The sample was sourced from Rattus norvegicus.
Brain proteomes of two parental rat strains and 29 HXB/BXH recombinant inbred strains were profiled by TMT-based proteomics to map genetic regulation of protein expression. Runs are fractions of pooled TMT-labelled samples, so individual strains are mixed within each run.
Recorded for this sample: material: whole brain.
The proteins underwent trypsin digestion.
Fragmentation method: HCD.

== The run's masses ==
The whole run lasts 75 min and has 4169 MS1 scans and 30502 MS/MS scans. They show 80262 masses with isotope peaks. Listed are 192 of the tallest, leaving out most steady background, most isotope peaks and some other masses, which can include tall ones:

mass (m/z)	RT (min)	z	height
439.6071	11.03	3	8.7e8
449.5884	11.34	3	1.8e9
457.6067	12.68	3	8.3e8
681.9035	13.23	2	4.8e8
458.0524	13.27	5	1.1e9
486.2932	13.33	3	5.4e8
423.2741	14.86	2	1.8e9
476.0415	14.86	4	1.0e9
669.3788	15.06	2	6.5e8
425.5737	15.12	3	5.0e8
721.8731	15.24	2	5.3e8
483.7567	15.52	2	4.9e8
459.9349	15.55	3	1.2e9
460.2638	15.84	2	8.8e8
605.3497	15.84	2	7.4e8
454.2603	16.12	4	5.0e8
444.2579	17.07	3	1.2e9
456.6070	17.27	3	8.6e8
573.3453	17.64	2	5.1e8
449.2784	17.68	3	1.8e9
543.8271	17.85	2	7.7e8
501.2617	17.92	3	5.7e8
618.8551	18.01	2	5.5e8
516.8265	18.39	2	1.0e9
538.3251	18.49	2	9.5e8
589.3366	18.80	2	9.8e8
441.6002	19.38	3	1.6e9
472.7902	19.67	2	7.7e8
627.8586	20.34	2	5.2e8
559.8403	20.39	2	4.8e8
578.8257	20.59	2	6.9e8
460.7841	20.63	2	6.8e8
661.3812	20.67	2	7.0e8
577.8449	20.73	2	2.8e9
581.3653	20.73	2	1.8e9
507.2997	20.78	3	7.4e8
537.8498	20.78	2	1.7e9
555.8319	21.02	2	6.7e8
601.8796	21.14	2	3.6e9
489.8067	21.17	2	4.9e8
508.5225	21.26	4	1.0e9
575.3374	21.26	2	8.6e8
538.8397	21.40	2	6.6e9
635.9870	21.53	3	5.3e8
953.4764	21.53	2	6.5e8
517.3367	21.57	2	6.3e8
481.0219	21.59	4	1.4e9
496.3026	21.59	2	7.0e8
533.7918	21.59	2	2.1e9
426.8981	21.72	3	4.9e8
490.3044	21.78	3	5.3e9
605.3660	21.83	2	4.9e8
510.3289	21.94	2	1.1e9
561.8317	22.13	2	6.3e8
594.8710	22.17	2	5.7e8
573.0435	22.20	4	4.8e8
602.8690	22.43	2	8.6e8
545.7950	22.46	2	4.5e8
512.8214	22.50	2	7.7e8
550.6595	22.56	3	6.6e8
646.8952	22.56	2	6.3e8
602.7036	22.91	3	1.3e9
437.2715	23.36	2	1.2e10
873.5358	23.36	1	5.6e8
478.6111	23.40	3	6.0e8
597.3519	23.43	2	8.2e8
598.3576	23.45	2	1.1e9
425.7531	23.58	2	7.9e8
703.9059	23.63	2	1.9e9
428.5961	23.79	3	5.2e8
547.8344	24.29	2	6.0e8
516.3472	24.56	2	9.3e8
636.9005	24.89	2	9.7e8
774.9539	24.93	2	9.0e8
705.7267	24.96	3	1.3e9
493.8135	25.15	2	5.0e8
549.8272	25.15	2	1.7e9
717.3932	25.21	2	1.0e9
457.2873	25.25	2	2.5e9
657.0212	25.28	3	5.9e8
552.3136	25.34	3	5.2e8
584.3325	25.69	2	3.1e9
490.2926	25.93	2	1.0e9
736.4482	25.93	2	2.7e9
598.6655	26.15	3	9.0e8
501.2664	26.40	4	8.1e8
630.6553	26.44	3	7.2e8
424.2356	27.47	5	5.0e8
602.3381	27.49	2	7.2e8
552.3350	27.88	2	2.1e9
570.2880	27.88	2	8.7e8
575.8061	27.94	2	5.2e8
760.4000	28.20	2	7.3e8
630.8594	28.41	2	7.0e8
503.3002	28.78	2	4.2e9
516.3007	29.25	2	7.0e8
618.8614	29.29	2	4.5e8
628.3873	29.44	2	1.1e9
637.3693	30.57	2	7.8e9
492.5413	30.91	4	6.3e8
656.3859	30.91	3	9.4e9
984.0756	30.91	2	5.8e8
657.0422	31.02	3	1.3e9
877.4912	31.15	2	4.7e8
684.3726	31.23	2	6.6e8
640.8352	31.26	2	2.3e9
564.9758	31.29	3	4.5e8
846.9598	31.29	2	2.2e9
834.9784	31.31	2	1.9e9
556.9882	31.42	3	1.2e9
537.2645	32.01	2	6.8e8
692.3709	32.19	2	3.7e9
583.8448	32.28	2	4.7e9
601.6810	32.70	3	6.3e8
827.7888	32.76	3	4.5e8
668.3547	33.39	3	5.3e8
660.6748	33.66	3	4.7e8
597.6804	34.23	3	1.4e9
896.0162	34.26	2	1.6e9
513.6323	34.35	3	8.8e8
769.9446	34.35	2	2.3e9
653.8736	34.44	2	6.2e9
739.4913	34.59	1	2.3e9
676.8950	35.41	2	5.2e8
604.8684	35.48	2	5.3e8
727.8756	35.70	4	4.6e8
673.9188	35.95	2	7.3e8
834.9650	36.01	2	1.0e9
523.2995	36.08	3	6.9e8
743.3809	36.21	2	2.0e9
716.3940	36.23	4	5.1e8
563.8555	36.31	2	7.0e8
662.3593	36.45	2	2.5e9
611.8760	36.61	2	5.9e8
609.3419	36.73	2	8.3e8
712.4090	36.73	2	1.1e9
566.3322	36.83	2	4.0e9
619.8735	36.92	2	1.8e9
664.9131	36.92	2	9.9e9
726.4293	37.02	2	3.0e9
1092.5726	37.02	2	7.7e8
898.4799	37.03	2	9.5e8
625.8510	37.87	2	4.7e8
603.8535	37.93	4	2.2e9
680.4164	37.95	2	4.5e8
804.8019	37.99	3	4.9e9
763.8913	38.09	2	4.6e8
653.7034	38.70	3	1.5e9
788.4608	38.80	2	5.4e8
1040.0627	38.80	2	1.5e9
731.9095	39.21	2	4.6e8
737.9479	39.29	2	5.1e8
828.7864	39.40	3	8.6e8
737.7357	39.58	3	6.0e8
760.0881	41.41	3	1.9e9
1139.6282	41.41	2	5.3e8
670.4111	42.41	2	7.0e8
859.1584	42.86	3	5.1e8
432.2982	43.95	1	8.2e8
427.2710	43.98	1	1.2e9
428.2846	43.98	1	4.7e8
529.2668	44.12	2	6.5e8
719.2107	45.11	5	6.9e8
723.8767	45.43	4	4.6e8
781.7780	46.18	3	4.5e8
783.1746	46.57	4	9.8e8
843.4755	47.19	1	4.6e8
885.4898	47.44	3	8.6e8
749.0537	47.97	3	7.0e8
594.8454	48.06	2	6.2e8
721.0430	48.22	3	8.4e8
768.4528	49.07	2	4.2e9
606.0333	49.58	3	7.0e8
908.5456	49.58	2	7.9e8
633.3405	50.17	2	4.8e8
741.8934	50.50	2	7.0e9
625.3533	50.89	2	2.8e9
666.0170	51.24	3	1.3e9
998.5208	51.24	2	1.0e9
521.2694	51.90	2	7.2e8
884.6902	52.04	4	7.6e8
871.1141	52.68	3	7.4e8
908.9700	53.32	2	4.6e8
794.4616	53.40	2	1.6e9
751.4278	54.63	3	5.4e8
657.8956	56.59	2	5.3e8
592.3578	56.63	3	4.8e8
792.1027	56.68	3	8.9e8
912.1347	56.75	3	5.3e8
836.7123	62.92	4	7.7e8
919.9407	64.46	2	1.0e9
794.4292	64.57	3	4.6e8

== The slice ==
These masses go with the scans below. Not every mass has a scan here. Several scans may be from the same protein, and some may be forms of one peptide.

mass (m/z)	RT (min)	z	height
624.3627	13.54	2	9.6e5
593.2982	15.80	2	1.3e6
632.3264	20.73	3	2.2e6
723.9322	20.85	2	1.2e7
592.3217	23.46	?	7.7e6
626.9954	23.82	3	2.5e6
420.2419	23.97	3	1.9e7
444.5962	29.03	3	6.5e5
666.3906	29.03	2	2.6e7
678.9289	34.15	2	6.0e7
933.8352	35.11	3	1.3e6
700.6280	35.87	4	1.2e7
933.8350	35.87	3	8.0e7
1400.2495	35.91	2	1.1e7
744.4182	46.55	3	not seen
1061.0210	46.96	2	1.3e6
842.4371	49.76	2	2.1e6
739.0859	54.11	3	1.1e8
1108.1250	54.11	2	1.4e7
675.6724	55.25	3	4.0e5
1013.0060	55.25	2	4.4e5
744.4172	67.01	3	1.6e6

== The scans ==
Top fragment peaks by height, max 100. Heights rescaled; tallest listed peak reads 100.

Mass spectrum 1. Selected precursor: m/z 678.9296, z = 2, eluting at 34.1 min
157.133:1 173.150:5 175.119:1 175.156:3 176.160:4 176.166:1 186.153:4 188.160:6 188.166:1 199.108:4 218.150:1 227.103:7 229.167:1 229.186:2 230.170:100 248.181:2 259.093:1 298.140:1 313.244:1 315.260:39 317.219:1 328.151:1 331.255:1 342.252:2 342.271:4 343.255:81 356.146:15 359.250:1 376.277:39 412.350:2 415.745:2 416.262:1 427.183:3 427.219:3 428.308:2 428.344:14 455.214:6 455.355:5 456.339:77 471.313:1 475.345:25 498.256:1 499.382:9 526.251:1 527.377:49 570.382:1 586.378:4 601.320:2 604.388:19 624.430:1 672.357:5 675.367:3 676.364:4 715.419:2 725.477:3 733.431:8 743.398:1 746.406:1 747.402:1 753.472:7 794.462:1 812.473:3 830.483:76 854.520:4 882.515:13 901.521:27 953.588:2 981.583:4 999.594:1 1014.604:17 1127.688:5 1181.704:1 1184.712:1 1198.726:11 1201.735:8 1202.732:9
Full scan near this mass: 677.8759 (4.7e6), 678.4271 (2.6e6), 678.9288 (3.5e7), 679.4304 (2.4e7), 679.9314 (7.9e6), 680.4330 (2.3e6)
What each peak is:
y1	376.277
y2	475.345
y3	604.388
y4	733.431
y5	830.483
y5++	415.745
y6	901.521
y7	1014.604
b1	343.255
b2	456.339
b3	527.377
b4	624.430
b5	753.472
b6	882.515
b7	981.583
y1-NH3	359.250
y3-H2O	586.378
y4-H2O	715.419
y5-H2O	812.473
a1	315.260
a2	428.344
a3	499.382
a5	725.477
a6	854.520
a7	953.588
int PE-CO	199.108
int PE	227.103
int EE	259.093
int APE	298.140
int PEE	356.146
int APEE	427.183
int PEEV	455.214
tag ion	230.170
Candidates, best first:
  (tmt)-LLAPEEVK(tmt) | 99%
Protein: Potassium channel tetramerization domain containing 16 (Kctd16, A0ABK0M5I7)

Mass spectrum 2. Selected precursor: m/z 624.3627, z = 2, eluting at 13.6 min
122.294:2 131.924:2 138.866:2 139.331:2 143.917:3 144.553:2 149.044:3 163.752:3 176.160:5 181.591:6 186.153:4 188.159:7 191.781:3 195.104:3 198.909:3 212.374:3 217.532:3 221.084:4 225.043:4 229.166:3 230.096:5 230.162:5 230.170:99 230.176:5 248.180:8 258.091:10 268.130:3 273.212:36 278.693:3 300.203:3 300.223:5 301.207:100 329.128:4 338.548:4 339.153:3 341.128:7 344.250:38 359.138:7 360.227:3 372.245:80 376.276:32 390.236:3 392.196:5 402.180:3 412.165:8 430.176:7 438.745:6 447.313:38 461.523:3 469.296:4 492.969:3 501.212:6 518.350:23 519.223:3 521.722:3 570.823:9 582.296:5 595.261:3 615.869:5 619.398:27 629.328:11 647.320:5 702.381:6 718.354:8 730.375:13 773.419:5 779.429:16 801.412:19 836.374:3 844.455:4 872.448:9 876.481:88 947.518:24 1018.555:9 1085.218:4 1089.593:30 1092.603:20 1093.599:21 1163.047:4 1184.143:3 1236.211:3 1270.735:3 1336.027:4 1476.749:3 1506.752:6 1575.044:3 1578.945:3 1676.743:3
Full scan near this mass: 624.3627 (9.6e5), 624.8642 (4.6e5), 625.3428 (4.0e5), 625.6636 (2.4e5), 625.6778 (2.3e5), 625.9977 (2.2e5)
What each peak is:
y1	376.276
y2	447.313
y3	518.350
y4	619.398
y5	779.429
y6	876.481
y6++	438.745
y7	947.518
b1	301.207
b2	372.245
b3	469.296
b4	629.328
b5	730.375
b6	801.412
b7	872.448
a1	273.212
a2	344.250
a5	702.381
a6	773.419
a7	844.455
int PC(cam)-CO	230.096
int PC(cam)	258.091
int APC(cam)	329.128
int PC(cam)T-H2O	341.128
int PC(cam)T	359.138
int APC(cam)T	430.176
int PC(cam)TAA	501.212
tag ion	230.170
Candidates, best first:
  (tmt)-AAPC(cam)TAAK(tmt) | 99%
Protein: RNA uridylyltransferase (Tut7, A0A8I6GE00)

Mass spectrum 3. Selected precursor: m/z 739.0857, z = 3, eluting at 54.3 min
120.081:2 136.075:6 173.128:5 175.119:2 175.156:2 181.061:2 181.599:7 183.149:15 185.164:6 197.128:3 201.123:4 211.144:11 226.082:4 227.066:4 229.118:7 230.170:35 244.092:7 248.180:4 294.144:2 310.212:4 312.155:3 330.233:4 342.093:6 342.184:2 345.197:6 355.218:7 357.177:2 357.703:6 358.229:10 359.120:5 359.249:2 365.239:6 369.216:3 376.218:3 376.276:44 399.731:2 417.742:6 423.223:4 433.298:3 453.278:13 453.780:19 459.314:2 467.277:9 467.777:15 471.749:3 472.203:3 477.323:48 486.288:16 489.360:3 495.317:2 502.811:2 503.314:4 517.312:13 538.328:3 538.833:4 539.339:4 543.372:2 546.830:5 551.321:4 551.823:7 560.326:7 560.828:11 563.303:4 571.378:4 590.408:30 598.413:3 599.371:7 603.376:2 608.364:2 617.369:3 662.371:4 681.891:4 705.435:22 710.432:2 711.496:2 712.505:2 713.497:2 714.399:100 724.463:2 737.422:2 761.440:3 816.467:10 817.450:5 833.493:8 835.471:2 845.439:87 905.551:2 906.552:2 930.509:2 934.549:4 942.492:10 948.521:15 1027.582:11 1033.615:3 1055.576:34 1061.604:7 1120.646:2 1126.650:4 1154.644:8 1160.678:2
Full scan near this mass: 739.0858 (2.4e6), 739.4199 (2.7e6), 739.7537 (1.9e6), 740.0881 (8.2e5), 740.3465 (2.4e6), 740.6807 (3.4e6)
What each peak is:
y1	376.276
y2	477.323
y3	590.408
y4	705.435
y5	833.493
y6	948.521
y7	1061.604
y8	1160.678
b1	358.229
b2	486.288
b3	599.371
b4	714.399
b5	845.439
b6	942.492
b7	1055.576
b8	1154.644
y1-NH3	359.249
y2-H2O	459.314
y5-NH3	816.467
y6-H2O	930.509
a1	330.233
a3	571.378
a5	817.450
a7	1027.582
a8	1126.650
int PL-CO	183.149
int LD-CO	201.123
int PL	211.144
int LD	229.118
int DQ	244.092
int PLV	310.212
int MPL	342.184
int QLD	357.177
int DQD	359.120
int LDQD	472.203
int PLVLD	538.328
tag ion	230.170
Candidates, best first:
  (tmt)-QQLDMPLVLDQDLTK(tmt) | 99%
Protein: Olfactory marker protein (Omp, P08523)

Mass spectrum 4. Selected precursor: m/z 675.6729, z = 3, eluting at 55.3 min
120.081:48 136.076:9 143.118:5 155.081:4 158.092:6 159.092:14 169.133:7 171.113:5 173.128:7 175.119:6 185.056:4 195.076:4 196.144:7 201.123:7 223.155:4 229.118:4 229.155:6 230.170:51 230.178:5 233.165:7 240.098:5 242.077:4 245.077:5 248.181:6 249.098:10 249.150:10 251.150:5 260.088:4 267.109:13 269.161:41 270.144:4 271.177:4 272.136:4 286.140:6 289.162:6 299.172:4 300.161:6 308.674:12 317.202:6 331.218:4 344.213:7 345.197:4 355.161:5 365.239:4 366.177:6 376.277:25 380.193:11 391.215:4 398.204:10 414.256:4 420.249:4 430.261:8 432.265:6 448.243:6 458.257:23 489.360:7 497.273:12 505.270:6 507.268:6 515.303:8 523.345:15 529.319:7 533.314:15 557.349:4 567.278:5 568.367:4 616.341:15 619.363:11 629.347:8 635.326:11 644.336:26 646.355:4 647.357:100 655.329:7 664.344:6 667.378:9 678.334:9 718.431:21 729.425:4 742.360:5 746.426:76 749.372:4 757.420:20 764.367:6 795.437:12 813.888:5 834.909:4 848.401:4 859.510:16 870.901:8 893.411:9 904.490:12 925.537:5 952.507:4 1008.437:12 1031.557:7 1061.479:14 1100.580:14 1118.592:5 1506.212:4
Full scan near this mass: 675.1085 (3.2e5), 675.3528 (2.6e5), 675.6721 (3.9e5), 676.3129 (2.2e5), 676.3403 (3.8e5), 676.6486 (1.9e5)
What each peak is:
y1	175.119
y3	289.162
y5	507.268
y6	635.326
y7	764.367
y8	893.411
y9	1008.437
b1	344.213
b2	458.257
b3	644.336
b4	757.420
b5	904.490
y1-NH3	158.092
y3-NH3	272.136
a2	430.261
a3	616.341
a4	729.425
imm. F	120.081
imm. W	159.092
tag ion	230.170
Candidates, best first:
  (tmt)-NNWIFIDEEQAFGGR | 99%
Protein: Proline-rich coiled-coil 2B (Prrc2b, D3ZZ51)

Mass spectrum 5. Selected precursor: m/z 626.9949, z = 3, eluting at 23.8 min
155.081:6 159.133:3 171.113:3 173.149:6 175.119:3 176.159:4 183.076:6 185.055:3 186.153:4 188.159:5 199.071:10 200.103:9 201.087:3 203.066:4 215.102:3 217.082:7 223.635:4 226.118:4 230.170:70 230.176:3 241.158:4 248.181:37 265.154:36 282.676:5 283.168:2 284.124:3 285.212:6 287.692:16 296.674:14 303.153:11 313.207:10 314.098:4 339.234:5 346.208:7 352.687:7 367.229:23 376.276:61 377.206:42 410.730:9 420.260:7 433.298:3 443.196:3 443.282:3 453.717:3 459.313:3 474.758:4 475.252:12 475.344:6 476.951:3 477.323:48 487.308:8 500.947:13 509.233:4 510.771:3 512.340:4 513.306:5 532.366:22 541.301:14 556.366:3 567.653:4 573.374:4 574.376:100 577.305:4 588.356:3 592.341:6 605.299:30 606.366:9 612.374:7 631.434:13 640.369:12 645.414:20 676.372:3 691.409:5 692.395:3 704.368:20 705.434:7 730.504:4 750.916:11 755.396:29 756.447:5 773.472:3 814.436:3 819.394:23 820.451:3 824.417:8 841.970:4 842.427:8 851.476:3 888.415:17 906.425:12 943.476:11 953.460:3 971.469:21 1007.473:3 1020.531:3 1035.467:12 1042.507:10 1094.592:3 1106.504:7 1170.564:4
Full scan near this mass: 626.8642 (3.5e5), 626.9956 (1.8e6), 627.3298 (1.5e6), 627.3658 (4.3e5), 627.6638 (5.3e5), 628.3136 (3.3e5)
What each peak is:
y1	376.276
y2	477.323
y3	574.376
y3++	287.692
y4	645.414
y5	773.472
b1	377.206
b3	605.299
b4	704.368
b5	819.394
b6	906.425
b7	1035.467
b8	1106.504
y2-H2O	459.313
y3-H2O	556.366
y5-NH3	756.447
b3-CH4SO	541.301
b4-CH4SO	640.369
b5-CH4SO	755.396
b6-CH4SO	842.427
b6-H2O	888.415
b7-CH4SO	971.469
b8-CH4SO	1042.507
b9-CH4SO	1170.564
a3	577.305
a4	676.372
a7	1007.473
int PMVD	443.196
tag ion	230.170
Candidates, best first:
  (tmt)-M(ox)PMVDSEAQAPTK(tmt) | 95%
Protein: Muscarinic acetylcholine receptor M1 (Chrm1, P08482)

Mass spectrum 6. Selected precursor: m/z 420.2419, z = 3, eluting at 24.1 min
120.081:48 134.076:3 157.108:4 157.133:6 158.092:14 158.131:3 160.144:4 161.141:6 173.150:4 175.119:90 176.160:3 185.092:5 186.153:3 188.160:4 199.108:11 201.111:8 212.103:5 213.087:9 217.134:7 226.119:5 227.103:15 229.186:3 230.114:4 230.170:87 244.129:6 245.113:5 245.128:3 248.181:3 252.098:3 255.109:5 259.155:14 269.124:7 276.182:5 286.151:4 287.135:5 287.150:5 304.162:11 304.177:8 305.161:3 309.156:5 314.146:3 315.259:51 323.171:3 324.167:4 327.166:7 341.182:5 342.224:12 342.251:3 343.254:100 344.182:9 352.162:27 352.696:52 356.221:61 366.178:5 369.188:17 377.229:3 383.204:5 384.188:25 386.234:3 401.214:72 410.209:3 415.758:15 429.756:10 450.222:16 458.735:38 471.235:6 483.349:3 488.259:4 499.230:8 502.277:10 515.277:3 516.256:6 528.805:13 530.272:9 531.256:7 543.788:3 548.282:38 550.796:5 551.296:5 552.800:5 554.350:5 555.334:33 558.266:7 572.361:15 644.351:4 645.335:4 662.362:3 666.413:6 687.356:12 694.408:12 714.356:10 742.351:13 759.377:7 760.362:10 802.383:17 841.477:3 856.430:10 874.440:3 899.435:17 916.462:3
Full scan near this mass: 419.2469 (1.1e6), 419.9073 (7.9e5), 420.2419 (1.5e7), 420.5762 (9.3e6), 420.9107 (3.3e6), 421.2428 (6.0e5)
What each peak is:
y1	175.119
y2	304.162
y3	401.214
y3++	201.111
y4	548.282
y5++	352.696
y6++	410.209
y7	916.462
y7++	458.735
b1	343.254
b3	555.334
b4++	356.221
b5++	429.756
y1-H2O	157.108
y1-NH3	158.092
y2-H2O	286.151
y2-NH3	287.135
y3-H2O	383.204
y3-NH3	384.188
y4-H2O	530.272
y4-NH3	531.256
y5-NH3	687.356
y5-NH3++	344.182
y6-NH3	802.383
y7-NH3	899.435
y7-NH3++	450.222
b4-NH3	694.408
b5-NH3	841.477
a1	315.259
int PD-CO	185.092
int PE-CO	199.108
int PD	213.087
int FP-CO	217.134
int PE	227.103
int FP	245.128
int RF-CO	276.182
int RF	304.177
int PDR	369.188
int PDRF	516.256
int PDRFPE	742.351
imm. F	120.081
tag ion	230.170
Candidates, best first:
  (tmt)-IPDRFPER | 99%
Protein: Potassium channel tetramerization domain containing 16 (Kctd16, A0ABK0M5I7)

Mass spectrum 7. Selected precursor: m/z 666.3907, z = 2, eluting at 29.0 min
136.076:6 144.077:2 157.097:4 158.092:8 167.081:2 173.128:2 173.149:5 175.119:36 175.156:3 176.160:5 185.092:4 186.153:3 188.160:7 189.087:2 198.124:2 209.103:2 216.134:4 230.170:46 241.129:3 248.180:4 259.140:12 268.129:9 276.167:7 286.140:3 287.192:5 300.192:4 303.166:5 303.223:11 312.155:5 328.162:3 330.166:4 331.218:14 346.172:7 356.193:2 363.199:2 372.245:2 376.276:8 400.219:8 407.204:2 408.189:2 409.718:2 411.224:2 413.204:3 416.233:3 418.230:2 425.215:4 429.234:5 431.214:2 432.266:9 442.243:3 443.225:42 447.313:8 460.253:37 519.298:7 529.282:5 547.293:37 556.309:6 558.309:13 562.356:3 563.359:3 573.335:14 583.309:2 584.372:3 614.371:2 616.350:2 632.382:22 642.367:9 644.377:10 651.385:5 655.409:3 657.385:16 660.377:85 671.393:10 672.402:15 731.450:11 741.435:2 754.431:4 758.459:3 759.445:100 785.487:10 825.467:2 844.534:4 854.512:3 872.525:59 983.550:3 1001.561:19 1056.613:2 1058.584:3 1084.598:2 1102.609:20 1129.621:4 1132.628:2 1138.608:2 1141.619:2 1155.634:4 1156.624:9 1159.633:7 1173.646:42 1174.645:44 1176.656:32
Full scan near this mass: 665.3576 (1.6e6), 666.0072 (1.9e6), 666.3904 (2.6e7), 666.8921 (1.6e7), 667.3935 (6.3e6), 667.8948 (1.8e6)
What each peak is:
y1	175.119
y2	276.167
y3	363.199
y5	573.335
y6	672.402
y7	785.487
y9	1001.561
b1	331.218
b3	547.293
b4	660.377
b5	759.445
b6	872.525
b8	1056.613
y1-NH3	158.092
y2-NH3	259.140
y3-NH3	346.172
y4-H2O	442.243
y4-NH3	443.225
y5-NH3	556.309
y9-H2O	983.550
b3-H2O	529.282
b4-H2O	642.367
b5-H2O	741.435
b6-H2O	854.512
a1	303.223
a2	432.266
a3	519.298
a4	632.382
a5	731.450
a6	844.534
precursor-H2O++	657.385
int PS-CO	157.097
int PS-H2O	167.081
int PS	185.092
int ST	189.087
int PST-H2O	268.129
int PST	286.140
int SLV	300.192
int ESL-H2O	312.155
int ESL	330.166
int ESLV	429.234
tag ion	230.170
Candidates, best first:
  (tmt)-TESLVIPSTR | 99%
Protein: Phosphofurin acidic cluster sorting protein 2 (Pacs2, D3ZJG4)
Likely also present: (tmt)-AAADLM(ox)AYC(cam)EAHAK(tmt), 3+, precursor 666.01. Ions: b2 372.245, y1 376.276, y2 447.313, b4 558.309, y3 584.372, y4 655.409, b5 671.393

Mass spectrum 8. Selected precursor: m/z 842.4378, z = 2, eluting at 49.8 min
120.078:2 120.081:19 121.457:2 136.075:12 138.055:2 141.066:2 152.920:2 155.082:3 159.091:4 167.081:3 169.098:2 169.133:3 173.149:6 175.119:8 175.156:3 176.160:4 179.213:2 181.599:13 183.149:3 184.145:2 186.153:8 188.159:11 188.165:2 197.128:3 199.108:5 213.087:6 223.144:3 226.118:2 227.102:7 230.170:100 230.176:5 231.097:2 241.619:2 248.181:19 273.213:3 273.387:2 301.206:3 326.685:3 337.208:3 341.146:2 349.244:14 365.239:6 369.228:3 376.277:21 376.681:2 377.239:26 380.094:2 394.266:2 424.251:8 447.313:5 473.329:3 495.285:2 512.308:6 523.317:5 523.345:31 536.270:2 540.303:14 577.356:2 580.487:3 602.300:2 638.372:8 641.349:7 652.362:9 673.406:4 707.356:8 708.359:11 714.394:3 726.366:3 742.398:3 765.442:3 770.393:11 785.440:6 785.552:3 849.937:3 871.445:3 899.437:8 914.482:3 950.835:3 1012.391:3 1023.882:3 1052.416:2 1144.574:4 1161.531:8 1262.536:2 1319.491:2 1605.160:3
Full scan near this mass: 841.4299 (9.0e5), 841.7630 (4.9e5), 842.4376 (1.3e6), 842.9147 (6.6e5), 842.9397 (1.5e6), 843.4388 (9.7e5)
What each peak is:
y1	376.277
y2	523.345
y3	638.372
y4	785.440
y5	914.482
y7	1144.574
b1	377.239
b2	540.303
b3	641.349
b4	770.393
b5	899.437
b7	1161.531
a1	349.244
a2	512.308
a4	742.398
a5	871.445
imm. F	120.081
imm. Y	136.075
tag ion	230.170
Candidates, best first:
  (tmt)-FYTEEFDFK(tmt) | 99%
Protein: RNA uridylyltransferase (Tut7, A0A8I6GE00)

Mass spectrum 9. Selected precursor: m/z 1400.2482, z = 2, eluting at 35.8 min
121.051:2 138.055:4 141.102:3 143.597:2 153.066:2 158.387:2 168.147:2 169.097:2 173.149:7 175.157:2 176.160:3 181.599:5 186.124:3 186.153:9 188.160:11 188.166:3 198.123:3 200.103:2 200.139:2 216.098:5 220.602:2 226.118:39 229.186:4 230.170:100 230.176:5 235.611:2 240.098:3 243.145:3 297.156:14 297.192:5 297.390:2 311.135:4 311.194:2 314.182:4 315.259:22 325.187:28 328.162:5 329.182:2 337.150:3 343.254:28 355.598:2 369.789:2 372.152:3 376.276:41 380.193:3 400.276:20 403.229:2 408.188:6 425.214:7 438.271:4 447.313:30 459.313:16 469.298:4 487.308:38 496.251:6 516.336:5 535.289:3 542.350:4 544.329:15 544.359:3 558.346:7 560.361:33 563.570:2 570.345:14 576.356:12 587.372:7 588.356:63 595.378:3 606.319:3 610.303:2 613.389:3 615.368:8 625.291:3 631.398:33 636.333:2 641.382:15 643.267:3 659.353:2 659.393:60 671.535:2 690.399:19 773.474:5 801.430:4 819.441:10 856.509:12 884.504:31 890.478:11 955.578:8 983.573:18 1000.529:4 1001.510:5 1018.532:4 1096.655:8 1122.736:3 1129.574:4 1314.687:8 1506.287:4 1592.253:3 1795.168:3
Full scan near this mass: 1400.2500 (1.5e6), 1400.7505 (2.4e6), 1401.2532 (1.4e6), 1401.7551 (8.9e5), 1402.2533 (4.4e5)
What each peak is:
y1	376.276
y2	447.313
y3	576.356
y4	690.399
y5	819.441
y6	890.478
y7	1018.532
y10	1314.687
b1	343.254
b2	400.276
b3	487.308
b4	588.356
b5	659.393
b7	884.504
b8	983.573
b9	1096.655
y3-H2O	558.346
y5-H2O	801.430
y7-H2O	1000.529
y7-NH3	1001.510
y8-NH3	1129.574
b3-H2O	469.298
b4-H2O	570.345
b5-H2O	641.382
a1	315.259
a3	459.313
a4	560.361
a5	631.398
a7	856.509
a8	955.578
int AP-CO	141.102
int AP	169.097
int PQ-CO	198.123
int AQ	200.103
int NT	216.098
int PQ	226.118
int APQ	297.156
int PQV	325.187
int AQQ	328.162
int LNT	329.182
int PAQQ	425.214
int PQVL	438.271
int PAQQA	496.251
int PAQQAE	625.291
tag ion	230.170
Candidates, best first:
  (tmt)-LGSTAPQVLNTSSPAQQAENEAK(tmt) | 99%
Protein: NSFL1 cofactor p47 (Nsfl1c, O35987)

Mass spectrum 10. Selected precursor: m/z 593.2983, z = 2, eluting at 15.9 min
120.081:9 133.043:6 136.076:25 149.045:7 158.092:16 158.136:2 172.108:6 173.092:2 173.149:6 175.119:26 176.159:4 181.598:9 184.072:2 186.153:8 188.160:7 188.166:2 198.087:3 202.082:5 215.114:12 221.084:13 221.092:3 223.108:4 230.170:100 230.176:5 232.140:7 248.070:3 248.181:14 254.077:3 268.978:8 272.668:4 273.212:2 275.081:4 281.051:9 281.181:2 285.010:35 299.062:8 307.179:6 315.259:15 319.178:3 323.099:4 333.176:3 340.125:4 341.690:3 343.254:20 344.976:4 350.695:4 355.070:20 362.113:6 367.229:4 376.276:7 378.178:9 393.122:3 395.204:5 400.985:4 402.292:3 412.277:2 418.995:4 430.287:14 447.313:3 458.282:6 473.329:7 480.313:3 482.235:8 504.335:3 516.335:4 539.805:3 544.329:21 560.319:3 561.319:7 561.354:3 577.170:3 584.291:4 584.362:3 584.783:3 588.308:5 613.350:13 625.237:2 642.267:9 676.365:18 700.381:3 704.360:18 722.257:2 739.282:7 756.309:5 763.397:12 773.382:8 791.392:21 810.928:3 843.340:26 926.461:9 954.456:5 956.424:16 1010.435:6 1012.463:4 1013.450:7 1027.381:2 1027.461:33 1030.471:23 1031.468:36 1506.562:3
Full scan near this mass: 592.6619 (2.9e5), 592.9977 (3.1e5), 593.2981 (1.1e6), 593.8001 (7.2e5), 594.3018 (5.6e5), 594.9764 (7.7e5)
What each peak is:
y1	175.119
y2	232.140
y3	395.204
y4	482.235
y5	642.267
y6	756.309
y7	843.340
b1	343.254
b2	430.287
b3	544.329
b4	704.360
b5	791.392
b6	954.456
y1-NH3	158.092
y2-NH3	215.114
y3-NH3	378.178
y5-NH3	625.237
y6-NH3	739.282
b2-H2O	412.277
b5-H2O	773.382
a1	315.259
a2	402.292
a3	516.335
a4	676.365
a5	763.397
a6	926.461
precursor-H2O++	584.291
precursor-NH3++	584.783
int SNC(cam)	362.113
imm. C(cam)	133.043
imm. Y	136.076
tag ion	230.170
Candidates, best first:
  (tmt)-LSNC(cam)SYGR | 99%
Protein: Proline-rich coiled-coil 2B (Prrc2b, D3ZZ51)

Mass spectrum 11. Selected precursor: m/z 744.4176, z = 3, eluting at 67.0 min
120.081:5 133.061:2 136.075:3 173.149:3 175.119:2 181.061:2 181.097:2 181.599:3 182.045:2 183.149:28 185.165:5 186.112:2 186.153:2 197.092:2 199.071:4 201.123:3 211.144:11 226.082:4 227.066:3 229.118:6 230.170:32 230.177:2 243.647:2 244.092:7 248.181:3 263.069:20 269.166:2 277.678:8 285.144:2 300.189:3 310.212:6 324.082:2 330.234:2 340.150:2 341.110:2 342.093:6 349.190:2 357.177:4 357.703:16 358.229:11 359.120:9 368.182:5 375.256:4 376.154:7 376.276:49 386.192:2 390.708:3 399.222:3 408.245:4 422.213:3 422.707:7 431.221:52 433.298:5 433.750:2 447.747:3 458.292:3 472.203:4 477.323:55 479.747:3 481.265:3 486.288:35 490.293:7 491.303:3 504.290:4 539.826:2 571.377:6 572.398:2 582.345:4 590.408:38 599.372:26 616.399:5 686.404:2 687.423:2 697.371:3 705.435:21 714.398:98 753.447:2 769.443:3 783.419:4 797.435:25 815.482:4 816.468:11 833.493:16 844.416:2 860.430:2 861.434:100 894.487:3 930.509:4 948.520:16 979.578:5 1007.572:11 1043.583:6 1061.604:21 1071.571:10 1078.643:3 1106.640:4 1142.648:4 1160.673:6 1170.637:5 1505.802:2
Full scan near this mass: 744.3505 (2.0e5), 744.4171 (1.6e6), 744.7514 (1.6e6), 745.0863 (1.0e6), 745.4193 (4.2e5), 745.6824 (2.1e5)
Against scan 3, this peptide measures about 16.00 Da heavier. Shared peaks include that scan's y1, y2, y3, y4, y5, y6, y7 and y8. Shifted by that mass: scan 3's b5 to 861.434, b7 to 1071.571, b8 to 1170.637.
What each peak is:
y1	376.276
y2	477.323
y3	590.408
y4	705.435
y5	833.493
y6	948.520
y7	1061.604
y8	1160.673
b1	358.229
b2	486.288
b3	599.372
b4	714.398
b5	861.434
b7	1071.571
b8	1170.637
y3-H2O	572.398
y4-H2O	687.423
y5-H2O	815.482
y5-NH3	816.468
y5-H2O++	408.245
y6-H2O	930.509
b3-NH3	582.345
b4-NH3	697.371
b5-CH4SO	797.435
b6-CH4SO	894.487
b7-CH4SO	1007.572
b8-CH4SO	1106.640
a1	330.234
a2	458.292
a3	571.377
a4	686.404
a7	1043.583
a8	1142.648
int PL-CO	183.149
int LD-CO	201.123
int PL	211.144
int LD	229.118
int DQ	244.092
int DM(ox)	263.069
int PLV	310.212
int QLD	357.177
int DQD	359.120
int LDM(ox)	376.154
int LDQD	472.203
tag ion	230.170
Candidates, best first:
  (tmt)-QQLDM(ox)PLVLDQDLTK(tmt) | 99%
Protein: Olfactory marker protein (Omp, P08523)

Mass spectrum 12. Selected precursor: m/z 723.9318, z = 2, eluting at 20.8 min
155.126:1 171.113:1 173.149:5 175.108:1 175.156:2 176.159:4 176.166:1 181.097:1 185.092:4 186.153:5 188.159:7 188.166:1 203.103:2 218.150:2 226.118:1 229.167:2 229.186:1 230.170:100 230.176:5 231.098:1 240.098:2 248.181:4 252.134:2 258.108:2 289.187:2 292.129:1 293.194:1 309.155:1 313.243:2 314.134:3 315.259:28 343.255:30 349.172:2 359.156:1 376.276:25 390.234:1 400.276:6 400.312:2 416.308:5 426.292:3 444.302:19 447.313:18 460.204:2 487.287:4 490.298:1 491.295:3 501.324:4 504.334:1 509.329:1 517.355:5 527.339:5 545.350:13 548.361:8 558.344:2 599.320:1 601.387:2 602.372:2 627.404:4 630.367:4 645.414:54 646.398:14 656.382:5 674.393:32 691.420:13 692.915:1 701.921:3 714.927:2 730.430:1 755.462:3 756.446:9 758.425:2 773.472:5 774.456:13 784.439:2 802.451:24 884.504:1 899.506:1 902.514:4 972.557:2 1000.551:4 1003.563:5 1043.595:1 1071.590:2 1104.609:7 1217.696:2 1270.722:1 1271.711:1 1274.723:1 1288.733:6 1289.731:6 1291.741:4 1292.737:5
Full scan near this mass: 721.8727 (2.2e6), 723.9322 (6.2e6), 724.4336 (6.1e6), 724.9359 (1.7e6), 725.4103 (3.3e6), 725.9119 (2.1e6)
What each peak is:
y1	376.276
y2	447.313
y3	548.361
y4	645.414
y5	773.472
y6	902.514
y7	1003.563
y8	1104.609
b1	343.255
b2	444.302
b3	545.350
b4	674.393
b5	802.451
b6	899.506
b7	1000.551
b8	1071.590
y4-H2O	627.404
y5-H2O	755.462
y5-NH3	756.446
y6-H2O	884.504
b2-H2O	426.292
b3-H2O	527.339
b4-H2O	656.382
b5-H2O	784.439
a1	315.259
a2	416.308
a3	517.355
a4	646.398
a5	774.456
a7	972.557
a8	1043.595
precursor-H2O++	714.927
int TT-CO	175.108
int TT-H2O	185.092
int TT	203.103
int QP	226.118
int TE	231.098
int EQ-H2O	240.098
int EQ	258.108
int TEQ	359.156
int TTEQ	460.204
tag ion	230.170
Candidates, best first:
  (tmt)-LTTEQPTAK(tmt) | 99%
Protein: mitogen-activated protein kinase kinase kinase (Map3k5, A0A8I6AEL0)

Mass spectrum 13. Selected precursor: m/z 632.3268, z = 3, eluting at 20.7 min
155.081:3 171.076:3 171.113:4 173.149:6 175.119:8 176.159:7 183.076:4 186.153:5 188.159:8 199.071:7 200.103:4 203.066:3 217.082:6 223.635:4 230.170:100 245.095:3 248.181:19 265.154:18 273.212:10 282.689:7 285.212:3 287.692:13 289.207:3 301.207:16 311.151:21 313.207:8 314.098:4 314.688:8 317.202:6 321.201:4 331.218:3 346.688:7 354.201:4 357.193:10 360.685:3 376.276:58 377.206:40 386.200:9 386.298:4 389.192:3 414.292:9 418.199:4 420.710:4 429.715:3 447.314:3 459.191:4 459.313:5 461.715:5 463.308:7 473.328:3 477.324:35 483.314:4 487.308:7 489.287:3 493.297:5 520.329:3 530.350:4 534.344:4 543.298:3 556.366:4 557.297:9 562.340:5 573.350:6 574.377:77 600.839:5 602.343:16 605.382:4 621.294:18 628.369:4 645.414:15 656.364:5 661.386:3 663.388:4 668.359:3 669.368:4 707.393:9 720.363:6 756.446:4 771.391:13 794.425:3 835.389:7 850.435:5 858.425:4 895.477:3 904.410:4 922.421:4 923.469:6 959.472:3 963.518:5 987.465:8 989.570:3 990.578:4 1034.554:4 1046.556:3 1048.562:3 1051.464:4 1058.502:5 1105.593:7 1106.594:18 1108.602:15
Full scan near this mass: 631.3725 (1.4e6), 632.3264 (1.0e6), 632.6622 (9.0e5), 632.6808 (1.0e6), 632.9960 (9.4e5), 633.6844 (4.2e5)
Against scan 5, this peptide measures about 16.00 Da heavier. Shared peaks include scan 5's b1, y1, y2, y3, y3++ and y4. Shifted by that mass: that scan's b3 to 621.294, b4 to 720.363, b5 to 835.389, b6 to 922.421, b7 to 1051.464.
What each peak is:
y1	376.276
y2	477.324
y3	574.377
y3++	287.692
y4	645.414
b1	377.206
b3	621.294
b4	720.363
b5	835.389
b6	922.421
b7	1051.464
y2-H2O	459.313
y3-H2O	556.366
y5-NH3	756.446
b3-CH4SO	557.297
b4-CH4SO	656.364
b5-CH4SO	771.391
b6-CH4SO	858.425
b6-H2O	904.410
b7-CH4SO	987.465
b8-CH4SO	1058.502
int PM(ox)VD	459.191
tag ion	230.170
Candidates, best first:
  (tmt)-M(ox)PM(ox)VDSEAQAPTK(tmt) | 99%
Protein: Muscarinic acetylcholine receptor M1 (Chrm1, P08482)

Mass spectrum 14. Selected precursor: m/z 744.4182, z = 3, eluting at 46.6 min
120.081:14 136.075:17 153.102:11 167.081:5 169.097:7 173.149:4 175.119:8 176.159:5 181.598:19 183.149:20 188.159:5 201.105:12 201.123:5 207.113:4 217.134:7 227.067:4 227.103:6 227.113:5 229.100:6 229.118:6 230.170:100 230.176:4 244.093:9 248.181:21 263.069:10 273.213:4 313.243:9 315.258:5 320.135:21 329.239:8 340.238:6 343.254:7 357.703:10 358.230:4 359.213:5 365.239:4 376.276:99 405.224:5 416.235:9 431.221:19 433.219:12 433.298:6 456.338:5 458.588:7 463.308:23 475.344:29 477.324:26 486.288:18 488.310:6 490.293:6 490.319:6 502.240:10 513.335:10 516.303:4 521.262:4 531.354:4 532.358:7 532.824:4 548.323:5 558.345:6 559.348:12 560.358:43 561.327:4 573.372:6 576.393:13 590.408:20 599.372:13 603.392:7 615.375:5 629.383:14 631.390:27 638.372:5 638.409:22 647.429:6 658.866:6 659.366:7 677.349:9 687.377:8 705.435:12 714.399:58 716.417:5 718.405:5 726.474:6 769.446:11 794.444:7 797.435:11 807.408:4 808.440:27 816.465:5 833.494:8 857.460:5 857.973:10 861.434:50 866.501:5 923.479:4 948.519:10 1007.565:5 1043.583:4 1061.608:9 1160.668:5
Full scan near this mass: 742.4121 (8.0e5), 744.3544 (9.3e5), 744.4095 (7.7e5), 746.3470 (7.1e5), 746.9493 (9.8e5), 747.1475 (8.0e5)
The same precursor as scan 11, but 20 min earlier. Shared peaks include that scan's y1, y2, y3, y4, y5, y6, y7 and y8.
What each peak is:
y1	376.276
y2	477.324
y3	590.408
y4	705.435
y5	833.494
y6	948.519
y7	1061.608
y8	1160.668
b1	358.230
b2	486.288
b3	599.372
b4	714.399
b5	861.434
y5-NH3	816.465
b5-CH4SO	797.435
tag ion	230.170
Candidates, best first:
  (tmt)-QQLDM(ox)PLVLDQDLTK(tmt) | 99%
Protein: Olfactory marker protein (Omp, P08523)

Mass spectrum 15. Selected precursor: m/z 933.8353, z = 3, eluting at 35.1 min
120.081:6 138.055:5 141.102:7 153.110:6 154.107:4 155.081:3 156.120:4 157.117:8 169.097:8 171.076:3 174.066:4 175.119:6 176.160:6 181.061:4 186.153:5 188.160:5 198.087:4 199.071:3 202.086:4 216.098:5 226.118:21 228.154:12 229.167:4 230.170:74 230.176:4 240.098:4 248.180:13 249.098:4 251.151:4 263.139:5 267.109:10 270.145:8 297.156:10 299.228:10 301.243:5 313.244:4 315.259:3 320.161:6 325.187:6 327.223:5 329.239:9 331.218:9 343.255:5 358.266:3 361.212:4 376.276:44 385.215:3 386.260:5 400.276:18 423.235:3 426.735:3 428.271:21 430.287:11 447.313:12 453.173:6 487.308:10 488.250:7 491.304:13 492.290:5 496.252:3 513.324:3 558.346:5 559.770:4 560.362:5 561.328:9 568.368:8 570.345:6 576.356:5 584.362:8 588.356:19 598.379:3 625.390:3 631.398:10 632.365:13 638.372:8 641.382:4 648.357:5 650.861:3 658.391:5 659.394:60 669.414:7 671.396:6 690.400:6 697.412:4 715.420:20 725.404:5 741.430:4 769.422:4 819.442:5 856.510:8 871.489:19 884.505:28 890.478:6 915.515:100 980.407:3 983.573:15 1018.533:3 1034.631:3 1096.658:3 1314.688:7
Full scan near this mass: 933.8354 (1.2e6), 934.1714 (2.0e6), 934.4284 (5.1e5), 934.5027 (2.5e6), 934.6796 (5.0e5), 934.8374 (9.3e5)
Same neutral mass as scan 9, in a different charge state. Recurring here: that scan's y1, y2, y3, y4, y5, y6, y7 and y10.
What each peak is:
y1	376.276
y2	447.313
y3	576.356
y4	690.400
y5	819.442
y6	890.478
y7	1018.533
y10	1314.688
b1	343.255
b2	400.276
b3	487.308
b4	588.356
b5	659.394
b7	884.505
b8	983.573
b9	1096.658
y1-H2O	358.266
y2-NH3	430.287
y3-H2O	558.346
b4-H2O	570.345
b5-H2O	641.382
a1	315.259
a4	560.362
a5	631.398
a7	856.510
int TAP	270.145
int APQ	297.156
int PQV	325.187
int PAQQA	496.252
tag ion	230.170
Candidates, best first:
  (tmt)-LGSTAPQVLNTSSPAQQAENEAK(tmt) | 99%
Protein: NSFL1 cofactor p47 (Nsfl1c, O35987)

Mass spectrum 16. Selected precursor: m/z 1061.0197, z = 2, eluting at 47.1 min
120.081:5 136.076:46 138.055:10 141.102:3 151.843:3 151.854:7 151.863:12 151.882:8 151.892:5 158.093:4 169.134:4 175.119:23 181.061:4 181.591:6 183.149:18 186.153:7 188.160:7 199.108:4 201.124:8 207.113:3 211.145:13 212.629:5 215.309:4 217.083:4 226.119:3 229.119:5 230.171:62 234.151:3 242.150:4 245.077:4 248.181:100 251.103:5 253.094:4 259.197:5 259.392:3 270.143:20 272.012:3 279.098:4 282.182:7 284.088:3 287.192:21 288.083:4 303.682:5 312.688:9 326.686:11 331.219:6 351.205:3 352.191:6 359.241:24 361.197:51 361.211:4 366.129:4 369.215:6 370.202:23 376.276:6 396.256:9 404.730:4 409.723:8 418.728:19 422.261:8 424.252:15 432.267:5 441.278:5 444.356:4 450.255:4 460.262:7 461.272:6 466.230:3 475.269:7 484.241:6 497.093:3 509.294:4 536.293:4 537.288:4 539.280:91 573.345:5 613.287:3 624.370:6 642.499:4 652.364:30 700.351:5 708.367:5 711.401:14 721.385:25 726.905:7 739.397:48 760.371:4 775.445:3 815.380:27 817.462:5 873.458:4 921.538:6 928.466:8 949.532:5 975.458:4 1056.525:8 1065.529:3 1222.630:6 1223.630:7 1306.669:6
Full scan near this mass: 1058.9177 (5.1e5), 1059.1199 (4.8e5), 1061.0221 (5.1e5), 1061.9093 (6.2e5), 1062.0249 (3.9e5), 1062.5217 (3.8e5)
What each peak is:
y1	175.119
y3	359.241
y6	708.367
y9	1065.529
y11	1306.669
b1	287.192
b2	450.255
b3	537.288
b4	700.351
b5	815.380
b6	928.466
b7	1056.525
y1-NH3	158.093
a1	259.197
a2	422.261
a3	509.294
imm. Y	136.076
tag ion	230.171
Candidates, best first:
  (tmt)-GYSYDLQVEEAYDLAR | 99%
Protein: Proteasome subunit beta type-5 (Psmb5, P28075)

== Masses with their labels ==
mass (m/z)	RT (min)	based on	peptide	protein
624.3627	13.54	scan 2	(tmt)-AAPC(cam)TAAK(tmt)	Tut7
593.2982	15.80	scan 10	(tmt)-LSNC(cam)SYGR	Prrc2b
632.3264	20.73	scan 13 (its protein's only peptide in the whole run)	(tmt)-M(ox)PM(ox)VDSEAQAPTK(tmt)	Chrm1 (rests on one peptide)
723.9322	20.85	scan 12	(tmt)-LTTEQPTAK(tmt)	Map3k5
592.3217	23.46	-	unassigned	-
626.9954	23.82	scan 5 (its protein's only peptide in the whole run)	(tmt)-M(ox)PMVDSEAQAPTK(tmt)	Chrm1 (rests on one peptide)
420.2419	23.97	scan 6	(tmt)-IPDRFPER	Kctd16
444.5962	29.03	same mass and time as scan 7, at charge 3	(tmt)-TESLVIPSTR	Pacs2
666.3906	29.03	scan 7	(tmt)-TESLVIPSTR	Pacs2
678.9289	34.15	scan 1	(tmt)-LLAPEEVK(tmt)	Kctd16
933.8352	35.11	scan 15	(tmt)-LGSTAPQVLNTSSPAQQAENEAK(tmt)	Nsfl1c
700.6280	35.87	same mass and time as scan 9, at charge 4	(tmt)-LGSTAPQVLNTSSPAQQAENEAK(tmt)	Nsfl1c
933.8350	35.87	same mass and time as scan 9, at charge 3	(tmt)-LGSTAPQVLNTSSPAQQAENEAK(tmt)	Nsfl1c
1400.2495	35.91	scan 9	(tmt)-LGSTAPQVLNTSSPAQQAENEAK(tmt)	Nsfl1c
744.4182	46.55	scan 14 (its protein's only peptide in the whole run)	(tmt)-QQLDM(ox)PLVLDQDLTK(tmt)	Omp (rests on one peptide)
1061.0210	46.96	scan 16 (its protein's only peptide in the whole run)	(tmt)-GYSYDLQVEEAYDLAR	Psmb5 (rests on one peptide)
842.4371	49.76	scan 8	(tmt)-FYTEEFDFK(tmt)	Tut7
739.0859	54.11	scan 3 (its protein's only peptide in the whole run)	(tmt)-QQLDMPLVLDQDLTK(tmt)	Omp (rests on one peptide)
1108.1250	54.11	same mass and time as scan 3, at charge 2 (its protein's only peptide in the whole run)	(tmt)-QQLDMPLVLDQDLTK(tmt)	Omp (rests on one peptide)
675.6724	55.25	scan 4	(tmt)-NNWIFIDEEQAFGGR	Prrc2b
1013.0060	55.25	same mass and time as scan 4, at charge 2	(tmt)-NNWIFIDEEQAFGGR	Prrc2b
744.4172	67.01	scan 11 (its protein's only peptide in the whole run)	(tmt)-QQLDM(ox)PLVLDQDLTK(tmt)	Omp (rests on one peptide)

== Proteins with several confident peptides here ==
- Scans 1 and 6: 2 peptides of Potassium channel tetramerization domain containing 16 (Kctd16, A0ABK0M5I7). These scans cover residues 121-128 and 406-413 of its 427 residues.
- Scans 2 and 8: 2 peptides of RNA uridylyltransferase (Tut7, A0A8I6GE00). These scans cover residues 1248-1256 and 1411-1418 of its 1539 residues.
- Scans 4 and 10: 2 peptides of Proline-rich coiled-coil 2B (Prrc2b, D3ZZ51). These scans cover residues 1071-1085 and 1229-1236 of its 2240 residues.